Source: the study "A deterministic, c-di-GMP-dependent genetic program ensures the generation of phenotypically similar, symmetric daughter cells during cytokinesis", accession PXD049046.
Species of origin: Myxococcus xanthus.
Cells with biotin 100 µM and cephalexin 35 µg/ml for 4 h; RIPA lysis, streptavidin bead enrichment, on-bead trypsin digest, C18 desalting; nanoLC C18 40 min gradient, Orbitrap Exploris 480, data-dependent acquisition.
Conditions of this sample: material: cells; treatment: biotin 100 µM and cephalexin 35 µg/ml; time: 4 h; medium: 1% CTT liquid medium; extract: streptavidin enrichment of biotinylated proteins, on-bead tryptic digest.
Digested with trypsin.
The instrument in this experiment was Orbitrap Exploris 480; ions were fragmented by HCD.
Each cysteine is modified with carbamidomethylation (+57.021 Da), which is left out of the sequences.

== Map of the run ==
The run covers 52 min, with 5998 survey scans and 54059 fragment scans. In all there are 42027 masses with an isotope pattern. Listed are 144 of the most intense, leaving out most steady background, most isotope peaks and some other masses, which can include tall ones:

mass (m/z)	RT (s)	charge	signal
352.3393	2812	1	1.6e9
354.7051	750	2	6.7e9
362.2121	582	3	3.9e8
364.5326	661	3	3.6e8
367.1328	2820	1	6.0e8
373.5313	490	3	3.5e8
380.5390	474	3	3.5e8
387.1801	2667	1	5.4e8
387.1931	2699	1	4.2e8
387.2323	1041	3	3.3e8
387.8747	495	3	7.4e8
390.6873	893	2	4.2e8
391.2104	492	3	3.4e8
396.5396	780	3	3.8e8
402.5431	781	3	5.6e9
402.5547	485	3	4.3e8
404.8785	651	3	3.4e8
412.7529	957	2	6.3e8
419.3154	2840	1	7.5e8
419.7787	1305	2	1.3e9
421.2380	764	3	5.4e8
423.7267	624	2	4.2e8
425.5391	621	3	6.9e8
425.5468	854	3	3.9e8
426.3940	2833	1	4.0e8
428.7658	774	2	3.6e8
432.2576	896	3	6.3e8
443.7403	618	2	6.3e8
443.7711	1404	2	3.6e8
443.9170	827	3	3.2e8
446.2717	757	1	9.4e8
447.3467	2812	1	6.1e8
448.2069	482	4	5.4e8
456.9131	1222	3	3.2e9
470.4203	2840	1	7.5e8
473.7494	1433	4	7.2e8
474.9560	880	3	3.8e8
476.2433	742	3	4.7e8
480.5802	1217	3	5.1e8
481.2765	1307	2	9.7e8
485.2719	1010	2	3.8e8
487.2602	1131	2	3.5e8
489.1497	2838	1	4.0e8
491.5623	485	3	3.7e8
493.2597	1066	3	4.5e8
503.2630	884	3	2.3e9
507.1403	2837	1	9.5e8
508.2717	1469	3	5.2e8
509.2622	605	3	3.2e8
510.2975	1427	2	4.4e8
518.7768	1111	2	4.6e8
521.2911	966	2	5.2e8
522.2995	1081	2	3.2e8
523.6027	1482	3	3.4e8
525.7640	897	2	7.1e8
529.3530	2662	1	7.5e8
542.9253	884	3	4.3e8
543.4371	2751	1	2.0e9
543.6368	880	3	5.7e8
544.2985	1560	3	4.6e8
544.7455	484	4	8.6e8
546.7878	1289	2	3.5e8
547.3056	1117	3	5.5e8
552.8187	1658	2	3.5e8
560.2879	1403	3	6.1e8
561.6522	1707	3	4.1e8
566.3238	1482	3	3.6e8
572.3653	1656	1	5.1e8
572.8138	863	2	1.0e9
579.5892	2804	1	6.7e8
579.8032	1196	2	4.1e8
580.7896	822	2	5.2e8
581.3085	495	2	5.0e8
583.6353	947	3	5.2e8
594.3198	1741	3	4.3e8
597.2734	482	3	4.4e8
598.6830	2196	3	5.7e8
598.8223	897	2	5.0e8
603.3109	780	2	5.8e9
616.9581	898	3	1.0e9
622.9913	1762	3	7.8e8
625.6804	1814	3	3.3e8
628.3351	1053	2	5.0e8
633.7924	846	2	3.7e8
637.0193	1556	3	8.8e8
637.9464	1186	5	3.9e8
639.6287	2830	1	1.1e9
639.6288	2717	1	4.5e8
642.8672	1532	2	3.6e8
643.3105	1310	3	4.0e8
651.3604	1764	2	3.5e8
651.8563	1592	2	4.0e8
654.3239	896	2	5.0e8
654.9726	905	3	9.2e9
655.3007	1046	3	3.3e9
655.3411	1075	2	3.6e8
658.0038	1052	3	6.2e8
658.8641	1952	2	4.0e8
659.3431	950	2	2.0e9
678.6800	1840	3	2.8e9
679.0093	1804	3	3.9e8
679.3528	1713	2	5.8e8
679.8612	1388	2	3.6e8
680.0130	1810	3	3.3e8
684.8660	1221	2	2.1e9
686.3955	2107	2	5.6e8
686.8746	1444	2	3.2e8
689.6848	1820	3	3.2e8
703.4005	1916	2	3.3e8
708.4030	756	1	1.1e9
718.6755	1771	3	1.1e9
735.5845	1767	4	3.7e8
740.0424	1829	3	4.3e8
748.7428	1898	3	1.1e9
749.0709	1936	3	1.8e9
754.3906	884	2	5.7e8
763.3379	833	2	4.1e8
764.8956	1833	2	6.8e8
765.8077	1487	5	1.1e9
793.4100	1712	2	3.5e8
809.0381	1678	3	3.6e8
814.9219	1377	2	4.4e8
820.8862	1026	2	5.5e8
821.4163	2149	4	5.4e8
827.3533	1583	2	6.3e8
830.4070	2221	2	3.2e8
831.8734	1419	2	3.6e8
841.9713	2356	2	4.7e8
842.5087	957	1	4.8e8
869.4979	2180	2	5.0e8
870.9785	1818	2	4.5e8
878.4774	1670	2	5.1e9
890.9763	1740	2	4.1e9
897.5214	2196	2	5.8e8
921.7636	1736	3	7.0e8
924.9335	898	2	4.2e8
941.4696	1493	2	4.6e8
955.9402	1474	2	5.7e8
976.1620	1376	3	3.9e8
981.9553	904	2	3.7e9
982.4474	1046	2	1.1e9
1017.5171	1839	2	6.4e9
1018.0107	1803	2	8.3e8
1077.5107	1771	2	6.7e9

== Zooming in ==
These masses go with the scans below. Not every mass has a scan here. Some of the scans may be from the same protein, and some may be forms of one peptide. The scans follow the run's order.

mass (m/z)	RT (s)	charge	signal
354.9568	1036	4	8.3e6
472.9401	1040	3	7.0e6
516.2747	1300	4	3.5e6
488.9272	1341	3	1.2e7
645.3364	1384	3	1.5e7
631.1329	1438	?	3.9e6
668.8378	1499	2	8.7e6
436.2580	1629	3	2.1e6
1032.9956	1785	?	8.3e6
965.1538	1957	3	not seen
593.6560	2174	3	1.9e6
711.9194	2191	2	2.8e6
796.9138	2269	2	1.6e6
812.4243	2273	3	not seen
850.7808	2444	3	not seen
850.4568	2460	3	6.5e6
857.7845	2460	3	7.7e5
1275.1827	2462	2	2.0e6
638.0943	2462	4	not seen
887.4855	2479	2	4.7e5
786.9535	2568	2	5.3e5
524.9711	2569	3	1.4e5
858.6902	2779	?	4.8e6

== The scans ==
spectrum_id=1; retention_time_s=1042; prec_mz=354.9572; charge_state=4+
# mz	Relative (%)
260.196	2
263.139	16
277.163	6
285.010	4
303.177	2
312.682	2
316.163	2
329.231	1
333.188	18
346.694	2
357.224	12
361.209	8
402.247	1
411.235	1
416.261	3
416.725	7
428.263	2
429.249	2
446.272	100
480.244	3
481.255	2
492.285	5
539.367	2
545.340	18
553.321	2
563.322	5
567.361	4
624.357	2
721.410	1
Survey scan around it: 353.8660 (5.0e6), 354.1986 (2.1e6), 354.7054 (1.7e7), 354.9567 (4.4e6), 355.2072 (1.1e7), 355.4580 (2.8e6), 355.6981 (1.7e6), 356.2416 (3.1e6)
Identified fragments: b3 (357.224), y6++ (361.209), y7-H2O++ (416.725), y4++ (277.163), b5 (567.361), y3 (416.261), y5 (624.357), y4 (553.321), y2 (303.177), y5++ (312.682), a5 (539.367), a3 (329.231), y6 (721.410)
Leading candidate: SRLPLEPAHIQR (confidence 99%)
Source protein: TIGR02270 family protein (MXAN_7137, Q1CWH3)

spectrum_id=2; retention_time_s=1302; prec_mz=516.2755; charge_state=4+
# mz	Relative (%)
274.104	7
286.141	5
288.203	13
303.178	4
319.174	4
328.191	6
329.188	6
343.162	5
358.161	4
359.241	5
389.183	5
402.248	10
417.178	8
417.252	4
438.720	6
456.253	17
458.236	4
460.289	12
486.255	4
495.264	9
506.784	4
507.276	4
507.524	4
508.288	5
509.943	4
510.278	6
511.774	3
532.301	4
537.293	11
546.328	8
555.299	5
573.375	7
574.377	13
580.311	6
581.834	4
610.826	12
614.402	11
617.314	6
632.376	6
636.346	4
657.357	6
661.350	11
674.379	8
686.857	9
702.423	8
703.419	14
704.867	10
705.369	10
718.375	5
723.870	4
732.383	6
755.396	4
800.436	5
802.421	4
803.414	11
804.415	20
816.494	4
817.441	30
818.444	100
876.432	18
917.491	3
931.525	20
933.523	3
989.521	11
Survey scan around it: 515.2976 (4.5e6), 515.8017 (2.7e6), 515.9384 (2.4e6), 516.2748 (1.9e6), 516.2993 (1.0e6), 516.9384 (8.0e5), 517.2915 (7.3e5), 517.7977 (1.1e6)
Identified fragments: b5 (456.253), y2 (288.203), y10++ (610.826), y9++ (537.293), b10 (989.521), y11++ (661.350), y12++ isotope (705.369), y12++ (704.867), b10++ (495.264), internal PTS (286.141), y3 (359.241), y13++ (755.396), b7-H2O (636.346), b7-NH3++ (319.174), b10-H2O++ (486.255), parent-H2O++++ (511.774)
Leading candidate: KAQGAPTSTFNRPFAEALR (confidence 90%)
Source protein: TIGR02270 family protein (MXAN_7137, Q1CWH3)

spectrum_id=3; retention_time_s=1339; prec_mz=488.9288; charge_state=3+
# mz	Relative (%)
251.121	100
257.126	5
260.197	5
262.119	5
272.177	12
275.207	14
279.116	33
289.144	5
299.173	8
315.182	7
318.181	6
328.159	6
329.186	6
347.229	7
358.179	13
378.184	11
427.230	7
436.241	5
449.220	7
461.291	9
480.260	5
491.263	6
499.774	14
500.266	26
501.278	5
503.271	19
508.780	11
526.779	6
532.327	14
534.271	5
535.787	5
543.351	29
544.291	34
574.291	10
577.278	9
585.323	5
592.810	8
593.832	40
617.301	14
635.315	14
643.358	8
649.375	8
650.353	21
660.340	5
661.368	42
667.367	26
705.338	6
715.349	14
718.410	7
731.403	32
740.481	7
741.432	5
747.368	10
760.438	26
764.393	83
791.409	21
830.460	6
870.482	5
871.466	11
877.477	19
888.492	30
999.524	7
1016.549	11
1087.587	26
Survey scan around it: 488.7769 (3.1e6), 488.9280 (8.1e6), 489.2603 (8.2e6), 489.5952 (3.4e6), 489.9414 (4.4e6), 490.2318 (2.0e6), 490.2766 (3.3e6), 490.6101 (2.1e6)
Identified fragments: a2 (251.121), y5 (661.368), y10++ (593.832), y9++ (544.291), b2 (279.116), y7 (888.492), y11++ (667.367), y6 (760.438), y9 (1087.587), y8-NH3++ (500.266), y2 (275.207), y8-H2O++ (499.774), y4 (532.327), y7-NH3 (871.466), y8++ (508.780), b3 (378.184), y8 (1016.549), y3 (461.291), b5 (577.278), internal VAQ (299.173), y5-H2O (643.358), internal WK (315.182), b4 (449.220), y8-NH3 (999.524), internal VAQQ (427.230), b6 (705.338), internal AQQ (328.159), internal FVA (318.181), y10-NH3++ (585.323), y9-NH3++ (535.787), y7-H2O (870.482), y7-NH3++ (436.241), internal QQ (257.126)
Leading candidate: MFVAQQVEAWKK (confidence 99%)
Source protein: TIGR02270 family protein (MXAN_7137, Q1CWH3)

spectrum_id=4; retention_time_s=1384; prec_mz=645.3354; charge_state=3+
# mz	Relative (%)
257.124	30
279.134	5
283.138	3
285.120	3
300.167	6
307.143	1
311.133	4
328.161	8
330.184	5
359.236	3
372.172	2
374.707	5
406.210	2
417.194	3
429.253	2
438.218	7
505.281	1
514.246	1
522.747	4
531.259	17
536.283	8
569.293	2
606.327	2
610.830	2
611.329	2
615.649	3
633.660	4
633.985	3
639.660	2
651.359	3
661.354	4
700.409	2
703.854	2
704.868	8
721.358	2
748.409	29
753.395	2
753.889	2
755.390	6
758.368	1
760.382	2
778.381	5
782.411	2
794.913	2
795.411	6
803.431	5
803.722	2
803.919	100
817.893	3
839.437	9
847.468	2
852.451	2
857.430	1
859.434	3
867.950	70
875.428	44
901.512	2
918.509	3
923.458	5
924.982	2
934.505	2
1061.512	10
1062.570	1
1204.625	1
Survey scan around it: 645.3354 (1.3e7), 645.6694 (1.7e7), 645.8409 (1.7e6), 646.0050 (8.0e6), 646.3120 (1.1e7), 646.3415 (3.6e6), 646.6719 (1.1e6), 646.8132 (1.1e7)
Relative to scan 2, the neutral mass is about 128.09 Da lighter. Shared peaks include scan 2's y3, y10++, y11++, y12++ and y13++. Shifted by that mass: scan 2's b5 to 328.161 (b4 here).
Identified fragments: y14++ (803.919), y16++ (867.950), b3 (257.124), y15++ (839.437), b4 (328.161), y12++ (704.868), a4 (300.167), y13++ (755.390), y14-NH3++ (795.411), y7 (803.431), y17-NH3++ (923.458), b4-NH3 (311.133), y11++ (661.354), y16-NH3++ (859.434), y3 (359.236), y14-H2O++ (794.913), y10++ isotope (611.329), y10++ (610.830), parent-NH3+++ (639.660)
Leading candidate: AQGAPTSTFNRPFAEALR (confidence 99%)
Source protein: TIGR02270 family protein (MXAN_7137, Q1CWH3)
Probably mixed in: MVWPGDTVVCK (2+), giving y2 (307.143), y3 (406.210), b3 (417.194), y4 (505.281), b4 (514.246), y5 (606.327), y6 (721.358), y8 (875.428), y9 (1061.512)

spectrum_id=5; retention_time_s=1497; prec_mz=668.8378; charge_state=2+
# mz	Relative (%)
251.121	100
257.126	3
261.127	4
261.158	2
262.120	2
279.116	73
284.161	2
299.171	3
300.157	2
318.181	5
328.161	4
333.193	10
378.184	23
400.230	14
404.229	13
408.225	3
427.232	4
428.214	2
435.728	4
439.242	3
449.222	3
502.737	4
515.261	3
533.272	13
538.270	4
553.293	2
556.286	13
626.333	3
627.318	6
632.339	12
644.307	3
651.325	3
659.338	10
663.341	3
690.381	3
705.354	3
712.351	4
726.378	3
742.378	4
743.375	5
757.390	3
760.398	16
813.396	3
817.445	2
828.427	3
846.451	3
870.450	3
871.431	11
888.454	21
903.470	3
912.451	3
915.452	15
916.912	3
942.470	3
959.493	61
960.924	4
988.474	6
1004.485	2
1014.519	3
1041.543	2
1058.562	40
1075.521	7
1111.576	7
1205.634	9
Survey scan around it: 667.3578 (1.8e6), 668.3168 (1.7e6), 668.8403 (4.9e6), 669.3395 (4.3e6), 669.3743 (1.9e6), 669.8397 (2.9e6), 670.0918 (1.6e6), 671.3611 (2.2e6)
Against scan 3, this peptide measures about 128.10 Da lighter. The peaks in common include scan 3's b2, b3 and b4. Moved by the same mass: that scan's y3 to 333.193 (y2 here), y4 to 404.229 (y3 here), y5 to 533.272 (y4 here), y6 to 632.339 (y5 here), y7 to 760.398 (y6 here).
Identified fragments: a2 (251.121), b2 (279.116), y8 (959.493), y9 (1058.562), b3 (378.184), y7 (888.454), y6 (760.398), y4 (533.272), y3 (404.229), y5 (632.339), y7-NH3 (871.431), y2 (333.193), y10 (1205.634), y6-NH3 (743.375), internal FVA (318.181), internal VAQQ (427.232), internal AQQ (328.161), y7-H2O++ (435.728), internal QQ (257.126), y8-NH3 (942.470), y7-H2O (870.450), b4 (449.222), y4-H2O (515.261), internal VAQ (299.171), b9 (1004.485), internal VEA (300.157), y9-NH3 (1041.543), internal QVEA (428.214)
Leading candidate: MFVAQQVEAWK (confidence 99%)
Source protein: TIGR02270 family protein (MXAN_7137, Q1CWH3)

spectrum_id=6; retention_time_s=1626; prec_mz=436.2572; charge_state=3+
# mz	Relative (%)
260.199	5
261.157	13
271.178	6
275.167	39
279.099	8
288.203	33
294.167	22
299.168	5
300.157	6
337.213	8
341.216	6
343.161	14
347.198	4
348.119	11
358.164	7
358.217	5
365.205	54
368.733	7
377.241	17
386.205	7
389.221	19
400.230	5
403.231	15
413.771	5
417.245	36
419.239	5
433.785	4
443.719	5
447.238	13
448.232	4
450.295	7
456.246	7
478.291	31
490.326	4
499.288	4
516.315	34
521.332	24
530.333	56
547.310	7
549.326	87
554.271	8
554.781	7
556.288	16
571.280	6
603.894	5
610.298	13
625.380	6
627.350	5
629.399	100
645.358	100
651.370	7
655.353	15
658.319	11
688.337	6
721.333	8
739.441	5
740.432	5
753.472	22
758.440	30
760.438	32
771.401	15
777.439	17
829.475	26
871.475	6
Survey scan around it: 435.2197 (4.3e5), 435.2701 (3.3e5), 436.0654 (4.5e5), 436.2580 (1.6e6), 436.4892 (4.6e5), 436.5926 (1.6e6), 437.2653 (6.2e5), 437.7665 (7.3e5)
Identified fragments: y5 (645.358), b5 (549.326), y4 (530.333), b3 (365.205), b5++ (275.167), y3 (417.245), y2 (288.203), b4 (478.291), y6 (758.440), y7 (829.475), a5 (521.332), b2 (294.167), b7++ (389.221), b7 (777.439), a3 (337.213), a4 (450.295), internal DLE (358.164), internal ALD (300.157), y2-NH3 (271.178), y6-H2O (740.432), y5-H2O (627.350), b3-H2O (347.198)
Leading candidate: RHALALDLELR (confidence 99%)
Source protein: TIGR02270 family protein (MXAN_7137, Q1CWH3)

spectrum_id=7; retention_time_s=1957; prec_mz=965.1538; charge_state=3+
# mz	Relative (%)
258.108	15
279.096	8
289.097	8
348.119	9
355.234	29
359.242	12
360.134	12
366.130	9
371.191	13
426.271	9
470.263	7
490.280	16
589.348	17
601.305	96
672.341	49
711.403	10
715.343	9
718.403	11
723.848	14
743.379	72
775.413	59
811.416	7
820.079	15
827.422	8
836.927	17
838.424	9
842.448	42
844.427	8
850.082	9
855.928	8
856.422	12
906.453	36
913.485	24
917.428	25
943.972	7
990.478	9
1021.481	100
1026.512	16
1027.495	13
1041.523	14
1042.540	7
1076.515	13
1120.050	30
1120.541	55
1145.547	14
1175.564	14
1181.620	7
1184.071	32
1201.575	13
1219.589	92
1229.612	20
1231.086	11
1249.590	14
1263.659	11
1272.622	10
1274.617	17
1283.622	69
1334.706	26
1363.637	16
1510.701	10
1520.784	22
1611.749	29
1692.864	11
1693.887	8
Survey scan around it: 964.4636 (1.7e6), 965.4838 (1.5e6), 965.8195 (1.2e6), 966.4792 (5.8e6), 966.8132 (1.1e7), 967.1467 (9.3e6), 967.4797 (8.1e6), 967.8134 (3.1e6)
Identified fragments: y7 (601.305), y9 (743.379), y8 (672.341), y10 (842.448), internal AAIV (355.234), b15 (1334.706), y11 (913.485), b16 (1520.784), b21++ (1026.512), b3 (258.108), y13 (1201.575), b4 (371.191), internal ACQ (360.134), b18 (1692.864), b14 (1263.659), b8 (711.403), y14 (1272.622), b5 (470.263), b17++ (811.416)
Leading candidate: DAAIVAGLLSGHSAAWTACQAVAAPGGTGGR (confidence 99%)
Source protein: TIGR02270 family protein (MXAN_7137, Q1CWH3)

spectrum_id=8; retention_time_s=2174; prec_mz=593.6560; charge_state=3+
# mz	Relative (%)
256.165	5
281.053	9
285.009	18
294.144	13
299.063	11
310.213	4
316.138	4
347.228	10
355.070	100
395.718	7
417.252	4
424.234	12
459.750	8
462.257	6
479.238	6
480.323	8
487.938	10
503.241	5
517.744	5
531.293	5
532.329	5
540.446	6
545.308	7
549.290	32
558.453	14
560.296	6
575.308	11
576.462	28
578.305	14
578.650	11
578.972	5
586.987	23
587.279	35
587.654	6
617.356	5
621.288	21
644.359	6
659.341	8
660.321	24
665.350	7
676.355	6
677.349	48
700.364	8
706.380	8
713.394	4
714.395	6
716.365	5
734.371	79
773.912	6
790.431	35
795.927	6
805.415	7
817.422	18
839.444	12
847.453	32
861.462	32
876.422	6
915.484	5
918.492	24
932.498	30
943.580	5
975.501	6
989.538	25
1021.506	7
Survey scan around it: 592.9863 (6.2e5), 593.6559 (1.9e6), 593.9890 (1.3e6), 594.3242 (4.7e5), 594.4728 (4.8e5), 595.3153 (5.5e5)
Identified fragments: b6 (734.371), y6 (677.349), y7 (790.431), y8 (861.462), y5 (549.290), b7 (847.453), y9 (932.498), b9 (989.538), b8 (918.492), y6-NH3 (660.321), b5 (621.288), y15-NH3++ (817.422), b7++ (424.234), y3 (347.228), b8++ (459.750), y6-H2O (659.341), a6 (706.380), y7++ (395.718), y4 (462.257), y12++ (644.359), parent-H2O+++ (587.654), b6-H2O (716.365), y9-NH3 (915.484), internal LAA (256.165)
Leading candidate: KYEAEILAALQSDLSK (confidence 99%)
Source protein: Aldehyde dehydrogenase (MXAN_6986, Q1CWX3)

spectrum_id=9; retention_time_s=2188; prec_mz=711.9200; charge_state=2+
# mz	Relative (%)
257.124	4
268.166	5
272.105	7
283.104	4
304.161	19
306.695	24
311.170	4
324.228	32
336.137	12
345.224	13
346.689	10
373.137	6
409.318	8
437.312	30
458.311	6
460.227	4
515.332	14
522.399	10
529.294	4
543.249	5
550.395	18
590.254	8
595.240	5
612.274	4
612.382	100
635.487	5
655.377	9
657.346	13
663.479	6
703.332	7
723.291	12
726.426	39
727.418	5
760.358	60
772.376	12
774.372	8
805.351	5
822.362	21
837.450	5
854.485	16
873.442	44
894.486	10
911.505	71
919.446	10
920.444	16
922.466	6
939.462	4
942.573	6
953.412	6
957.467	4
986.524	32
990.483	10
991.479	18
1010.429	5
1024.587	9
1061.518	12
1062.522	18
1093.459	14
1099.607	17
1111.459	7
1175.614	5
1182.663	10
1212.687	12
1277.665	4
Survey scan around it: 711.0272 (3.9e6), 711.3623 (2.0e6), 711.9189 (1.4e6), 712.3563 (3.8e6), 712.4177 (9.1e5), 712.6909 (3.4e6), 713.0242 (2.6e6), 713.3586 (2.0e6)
Identified fragments: y7 (760.358), y8 (873.442), y9 (986.524), b3 (324.228), b4 (437.312), y2 (304.161), b5 (550.395), y10 (1099.607), y11 (1212.687), a5 (522.399), y12++ (655.377), y5 (590.254), a4 (409.318), y6 (703.332), b6 (663.479), a6 (635.487)
Leading candidate: LPLLLLGLNGDER (confidence 99%)
Source protein: TIGR02270 family protein (MXAN_7137, Q1CWH3)
Probably mixed in: FGMMQQVMGTIGQNPGLLGR (3+), giving b3 (336.137), y3 (345.224), y4 (458.311), y5 (515.332), y6 (612.382), b6 (723.291), y7 (726.426), b7 (822.362), y8 (854.485), y9 (911.505), b9 (1010.429), y10 (1024.587), y12 (1182.663)

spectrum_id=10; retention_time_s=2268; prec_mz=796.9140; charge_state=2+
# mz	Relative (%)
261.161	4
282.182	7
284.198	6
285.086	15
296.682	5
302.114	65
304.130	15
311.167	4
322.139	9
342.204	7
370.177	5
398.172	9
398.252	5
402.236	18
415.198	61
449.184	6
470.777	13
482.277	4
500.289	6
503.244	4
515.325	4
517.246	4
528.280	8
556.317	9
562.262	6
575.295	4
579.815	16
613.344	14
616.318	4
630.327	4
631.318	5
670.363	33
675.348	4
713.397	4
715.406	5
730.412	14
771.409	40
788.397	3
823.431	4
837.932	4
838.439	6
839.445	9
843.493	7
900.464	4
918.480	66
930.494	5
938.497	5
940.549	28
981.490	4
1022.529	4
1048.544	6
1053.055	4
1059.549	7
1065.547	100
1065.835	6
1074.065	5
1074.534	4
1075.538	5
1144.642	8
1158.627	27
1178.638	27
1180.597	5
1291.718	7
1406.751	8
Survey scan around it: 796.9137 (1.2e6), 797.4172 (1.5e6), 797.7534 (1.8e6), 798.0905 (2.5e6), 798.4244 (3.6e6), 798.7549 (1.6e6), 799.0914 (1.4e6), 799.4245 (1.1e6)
Identified fragments: y10 (1065.547), y9 (918.480), b2 (302.114), b3 (415.198), y8 (771.409), y7 (670.363), y11 (1178.638), y6 (613.344), y5 (556.317), b4 (528.280), y13 (1406.751), y12 (1291.718), internal DLI (342.204), a4 (500.289), b5 (675.348), y9-H2O (900.464), internal IF (261.161), parent-NH3++ (788.397)
Leading candidate: WDLIFFTGGPQVGR (confidence 99%)
Source protein: Aldehyde dehydrogenase (MXAN_6986, Q1CWX3)

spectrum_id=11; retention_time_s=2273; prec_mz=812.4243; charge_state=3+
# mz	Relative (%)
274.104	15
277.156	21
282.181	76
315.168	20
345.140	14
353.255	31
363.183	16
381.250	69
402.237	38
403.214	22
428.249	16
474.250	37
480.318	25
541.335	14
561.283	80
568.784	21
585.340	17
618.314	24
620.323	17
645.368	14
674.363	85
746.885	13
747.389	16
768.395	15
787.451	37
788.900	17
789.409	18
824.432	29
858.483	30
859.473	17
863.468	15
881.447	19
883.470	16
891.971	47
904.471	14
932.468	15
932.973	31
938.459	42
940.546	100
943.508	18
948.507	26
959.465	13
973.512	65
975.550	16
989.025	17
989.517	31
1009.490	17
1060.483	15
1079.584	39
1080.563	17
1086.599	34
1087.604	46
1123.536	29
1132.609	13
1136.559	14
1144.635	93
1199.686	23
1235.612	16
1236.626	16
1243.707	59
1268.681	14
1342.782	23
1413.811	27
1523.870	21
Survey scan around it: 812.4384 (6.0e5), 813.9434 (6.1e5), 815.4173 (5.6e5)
Identified fragments: y6 (674.363), y5 (561.283), y9 (973.512), y10 isotope (1087.604), y20++ (1079.584), y7 (787.451), y4 (474.250), y10 (1086.599), y8 (858.483), b15++ (824.432), b11++ (618.314), y11 (1199.686), y3 (403.214), b10++ (568.784), y14 (1523.870), b2 (277.156), y17++ (943.508), b14++ isotope (789.409), b14++ (788.900), b11 (1235.612), b10 (1136.559)
Leading candidate: YLSGQPHQPQVLLDALISAPMR picked at isotope +1 (confidence 90%)
Source protein: TIGR02270 family protein (MXAN_7137, Q1CWH3)

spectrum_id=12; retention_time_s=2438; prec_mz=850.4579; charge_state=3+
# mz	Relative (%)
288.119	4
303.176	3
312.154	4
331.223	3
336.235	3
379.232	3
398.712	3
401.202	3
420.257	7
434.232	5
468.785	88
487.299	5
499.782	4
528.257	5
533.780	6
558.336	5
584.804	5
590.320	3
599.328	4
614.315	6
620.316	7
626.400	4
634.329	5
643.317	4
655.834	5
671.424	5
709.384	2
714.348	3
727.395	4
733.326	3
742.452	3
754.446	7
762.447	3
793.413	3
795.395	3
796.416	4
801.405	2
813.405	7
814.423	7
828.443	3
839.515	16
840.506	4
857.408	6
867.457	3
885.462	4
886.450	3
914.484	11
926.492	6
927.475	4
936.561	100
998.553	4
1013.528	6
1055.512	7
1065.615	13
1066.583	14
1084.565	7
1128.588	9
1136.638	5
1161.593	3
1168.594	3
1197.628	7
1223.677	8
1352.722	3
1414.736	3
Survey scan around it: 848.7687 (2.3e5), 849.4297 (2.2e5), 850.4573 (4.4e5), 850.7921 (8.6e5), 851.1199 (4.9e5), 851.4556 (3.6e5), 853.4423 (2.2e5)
Identified fragments: y9 (936.561), y9++ (468.785), y8 (839.515), y10 (1065.615), y12 (1223.677), b14 (1197.628), y8++ (420.257), b13 (1084.565), b10 (813.405), b11 (926.492), b12 (1013.528), y5 (558.336), y4 (487.299), y11 (1136.638), y6 (671.424), b8 (643.317), internal ESA (288.119), b10-H2O (795.395), y13 (1352.722), y2 (303.176), internal SALE (401.202), y7 (742.452), internal PPAL (379.232), b9 (714.348)
Leading candidate: GAAPSGTTAVLSALESAEPPALAALQR (confidence 99%)
Source protein: TIGR02270 family protein (MXAN_7137, Q1CWH3)

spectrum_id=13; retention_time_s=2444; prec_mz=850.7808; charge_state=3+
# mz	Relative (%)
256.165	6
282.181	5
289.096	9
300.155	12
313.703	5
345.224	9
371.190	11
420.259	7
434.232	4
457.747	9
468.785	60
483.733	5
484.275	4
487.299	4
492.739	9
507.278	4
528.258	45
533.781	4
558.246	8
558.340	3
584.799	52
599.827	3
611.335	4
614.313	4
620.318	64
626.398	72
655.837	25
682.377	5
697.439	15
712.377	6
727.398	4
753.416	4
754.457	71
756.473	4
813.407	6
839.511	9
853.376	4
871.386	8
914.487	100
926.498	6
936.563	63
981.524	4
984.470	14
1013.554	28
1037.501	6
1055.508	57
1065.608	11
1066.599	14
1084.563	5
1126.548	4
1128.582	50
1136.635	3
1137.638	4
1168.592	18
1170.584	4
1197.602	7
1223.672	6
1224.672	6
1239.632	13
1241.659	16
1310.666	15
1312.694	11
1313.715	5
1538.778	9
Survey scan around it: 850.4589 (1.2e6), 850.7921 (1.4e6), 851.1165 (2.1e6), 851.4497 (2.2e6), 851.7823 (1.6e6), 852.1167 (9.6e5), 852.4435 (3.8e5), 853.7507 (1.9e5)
Identified fragments: -
Leading candidate: no confident match

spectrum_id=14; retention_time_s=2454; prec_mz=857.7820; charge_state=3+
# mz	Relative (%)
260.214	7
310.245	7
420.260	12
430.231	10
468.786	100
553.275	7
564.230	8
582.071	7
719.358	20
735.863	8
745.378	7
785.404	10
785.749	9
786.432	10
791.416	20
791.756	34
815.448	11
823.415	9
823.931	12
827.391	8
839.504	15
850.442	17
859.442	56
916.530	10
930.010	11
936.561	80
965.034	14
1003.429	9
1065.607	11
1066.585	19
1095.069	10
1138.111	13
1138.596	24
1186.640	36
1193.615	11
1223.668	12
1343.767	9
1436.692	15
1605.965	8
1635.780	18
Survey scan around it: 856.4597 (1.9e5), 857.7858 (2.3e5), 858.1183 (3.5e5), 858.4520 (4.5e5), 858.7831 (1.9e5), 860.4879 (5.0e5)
Identified fragments: y9++ (468.786), y9 (936.561), y24++ (1186.640), y24+++ isotope (791.756), y24+++ (791.416), b18 (1635.780), y8 (839.504), y19++ (965.034), y23++ (1138.111), y8++ (420.260), y12 (1223.668), y10 (1065.607), y16++ (823.415)
Leading candidate: GAAPSGTTAVLSALESAEPPALAALQR with a sodium ion in place of a proton (+21.982 Da); the site is not settled (confidence 40%) or anything else (confidence 60%)
Source protein: TIGR02270 family protein (MXAN_7137, Q1CWH3), if the peptide is right

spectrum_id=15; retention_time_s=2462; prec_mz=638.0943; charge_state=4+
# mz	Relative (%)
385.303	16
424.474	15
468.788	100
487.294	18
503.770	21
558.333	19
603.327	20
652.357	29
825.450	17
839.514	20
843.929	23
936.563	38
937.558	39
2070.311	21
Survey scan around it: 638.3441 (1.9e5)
Same neutral mass as scan 12, in a different charge state and at about the same time. Shared peaks include scan 12's y4, y5, y8, y9 and y9++.
Identified fragments: y9++ (468.788), y9 isotope (937.558), y9 (936.563), y8 (839.514), y12-H2O++ (603.327), y5 (558.333), y4 (487.294)
Leading candidate: GAAPSGTTAVLSALESAEPPALAALQR (confidence 60%) or anything else (confidence 40%)
Source protein: TIGR02270 family protein (MXAN_7137, Q1CWH3), if the peptide is right

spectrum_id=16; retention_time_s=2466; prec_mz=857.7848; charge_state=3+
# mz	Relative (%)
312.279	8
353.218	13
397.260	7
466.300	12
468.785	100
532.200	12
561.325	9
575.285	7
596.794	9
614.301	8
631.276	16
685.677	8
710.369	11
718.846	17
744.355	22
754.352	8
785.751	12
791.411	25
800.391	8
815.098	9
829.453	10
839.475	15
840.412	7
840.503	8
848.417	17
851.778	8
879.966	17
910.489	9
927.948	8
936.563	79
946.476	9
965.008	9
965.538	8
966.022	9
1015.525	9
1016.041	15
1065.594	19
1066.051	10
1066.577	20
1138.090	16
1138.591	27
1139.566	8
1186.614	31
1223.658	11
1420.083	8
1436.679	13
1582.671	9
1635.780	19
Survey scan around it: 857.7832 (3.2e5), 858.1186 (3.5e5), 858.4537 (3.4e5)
Identified fragments: y9++ (468.785), y9 (936.563), y24++ (1186.614), y23++ isotope (1138.591), y24+++ (791.411), b18 (1635.780), y10 (1065.594), y17++ (879.966), y23++ (1138.090), internal PALA (353.218), y12 (1223.658), y21++ (1066.051), y19++ (965.008), y20++ (1015.525), parent-H2O+++ (851.778)
Leading candidate: GAAPSGTTAVLSALESAEPPALAALQR plus a sodium ion in place of a proton (+21.982 Da), site not determined (confidence 40%) or anything else (confidence 60%)
Source protein: TIGR02270 family protein (MXAN_7137, Q1CWH3), if the peptide is right

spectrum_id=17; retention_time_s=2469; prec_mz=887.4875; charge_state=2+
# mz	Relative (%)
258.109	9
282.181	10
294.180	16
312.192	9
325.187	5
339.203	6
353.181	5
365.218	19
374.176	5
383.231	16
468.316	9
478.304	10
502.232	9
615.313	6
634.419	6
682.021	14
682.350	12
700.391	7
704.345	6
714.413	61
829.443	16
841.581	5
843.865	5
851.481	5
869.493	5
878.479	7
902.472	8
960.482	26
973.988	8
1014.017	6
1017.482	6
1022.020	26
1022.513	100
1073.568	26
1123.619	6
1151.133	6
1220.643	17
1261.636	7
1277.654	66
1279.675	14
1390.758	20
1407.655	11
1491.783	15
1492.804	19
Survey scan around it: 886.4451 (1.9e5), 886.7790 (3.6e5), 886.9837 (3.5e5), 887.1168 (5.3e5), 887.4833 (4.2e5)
Identified fragments: y11 (1277.654), y6 (714.413), y9 (1073.568), y8 (960.482), y12 (1390.758), b4-H2O (365.218), y10 (1220.643), internal PLT-H2O (294.180), b4 (383.231), y7 (829.443), y13 (1491.783), b5-H2O (478.304), b3 (282.181), internal PLT (312.192), parent-NH3++ (878.479), b7 (700.391), y15++ (851.481)
Leading candidate: APLTIGFLMDPLETVR picked at isotope +1 (confidence 99%)
Source protein: Glutathione synthetase (gshB, A0A7Y4IKJ2)

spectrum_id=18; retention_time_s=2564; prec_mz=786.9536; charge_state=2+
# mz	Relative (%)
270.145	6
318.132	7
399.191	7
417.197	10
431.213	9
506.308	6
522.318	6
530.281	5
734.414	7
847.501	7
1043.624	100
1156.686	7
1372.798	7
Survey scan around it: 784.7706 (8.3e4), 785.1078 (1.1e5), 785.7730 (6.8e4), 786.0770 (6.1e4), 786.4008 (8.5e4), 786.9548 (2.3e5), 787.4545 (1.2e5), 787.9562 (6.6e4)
Identified fragments: y9 (1043.624), b4 (417.197), internal TSEL (431.213), y7 (847.501), b4-H2O (399.191), y6 (734.414), y9++ (522.318), b3-H2O (270.145), y4 (506.308), b5 (530.281)
Leading candidate: VTSELPVLLDFIAR (confidence 90%)
Source protein: Glutathione synthetase (gshB, A0A7Y4IKJ2)

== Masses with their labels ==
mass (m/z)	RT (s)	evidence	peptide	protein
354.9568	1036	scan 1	SRLPLEPAHIQR	TIGR02270 family protein (Q1CWH3)
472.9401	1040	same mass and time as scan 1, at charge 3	SRLPLEPAHIQR	TIGR02270 family protein (Q1CWH3)
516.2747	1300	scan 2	KAQGAPTSTFNRPFAEALR	TIGR02270 family protein (Q1CWH3)
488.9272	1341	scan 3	MFVAQQVEAWKK	TIGR02270 family protein (Q1CWH3)
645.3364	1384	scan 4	AQGAPTSTFNRPFAEALR	TIGR02270 family protein (Q1CWH3)
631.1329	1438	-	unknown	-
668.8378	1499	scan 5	MFVAQQVEAWK	TIGR02270 family protein (Q1CWH3)
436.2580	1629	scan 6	RHALALDLELR	TIGR02270 family protein (Q1CWH3)
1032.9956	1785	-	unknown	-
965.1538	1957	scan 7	DAAIVAGLLSGHSAAWTACQAVAAPGGTGGR	TIGR02270 family protein (Q1CWH3)
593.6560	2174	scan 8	KYEAEILAALQSDLSK	Aldehyde dehydrogenase (Q1CWX3)
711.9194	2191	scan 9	LPLLLLGLNGDER	TIGR02270 family protein (Q1CWH3)
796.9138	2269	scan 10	WDLIFFTGGPQVGR	Aldehyde dehydrogenase (Q1CWX3)
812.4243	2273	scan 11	YLSGQPHQPQVLLDALISAPMR picked at isotope +1	TIGR02270 family protein (Q1CWH3)
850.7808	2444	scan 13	unknown	-
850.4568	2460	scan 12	GAAPSGTTAVLSALESAEPPALAALQR	TIGR02270 family protein (Q1CWH3)
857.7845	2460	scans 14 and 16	GAAPSGTTAVLSALESAEPPALAALQR + a sodium ion in place of a proton (+21.982 Da) (site open) (only a guess)	TIGR02270 family protein (Q1CWH3), if the peptide is right
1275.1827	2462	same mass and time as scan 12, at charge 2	GAAPSGTTAVLSALESAEPPALAALQR	TIGR02270 family protein (Q1CWH3)
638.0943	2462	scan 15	GAAPSGTTAVLSALESAEPPALAALQR (uncertain)	TIGR02270 family protein (Q1CWH3), if the peptide is right
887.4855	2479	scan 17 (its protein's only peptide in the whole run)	APLTIGFLMDPLETVR picked at isotope +1	gshB (rests on one peptide)
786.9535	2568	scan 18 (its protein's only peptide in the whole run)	VTSELPVLLDFIAR	gshB (rests on one peptide)
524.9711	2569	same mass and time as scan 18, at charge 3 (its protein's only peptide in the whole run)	VTSELPVLLDFIAR	gshB (rests on one peptide)
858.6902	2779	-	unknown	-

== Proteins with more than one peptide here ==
- Scans 1, 2, 3, 4, 5, 6, 7, 9, 11 and 12: 10 peptides of TIGR02270 family protein (MXAN_7137, Q1CWH3). These scans cover residues 91-117, 185-196, 207-250, 370-391, 393-403 and 414-443 of its 444 residues. Scans 14, 15 and 16 may belong here too.
- Scans 8 and 10: 2 peptides of Aldehyde dehydrogenase (MXAN_6986, Q1CWX3). These scans cover residues 52-67 and 194-207 of its 468 residues.
- Scans 17 and 18: 2 peptides of Glutathione synthetase (gshB, A0A7Y4IKJ2). These scans cover residues 2-17 and 143-156 of its 322 residues.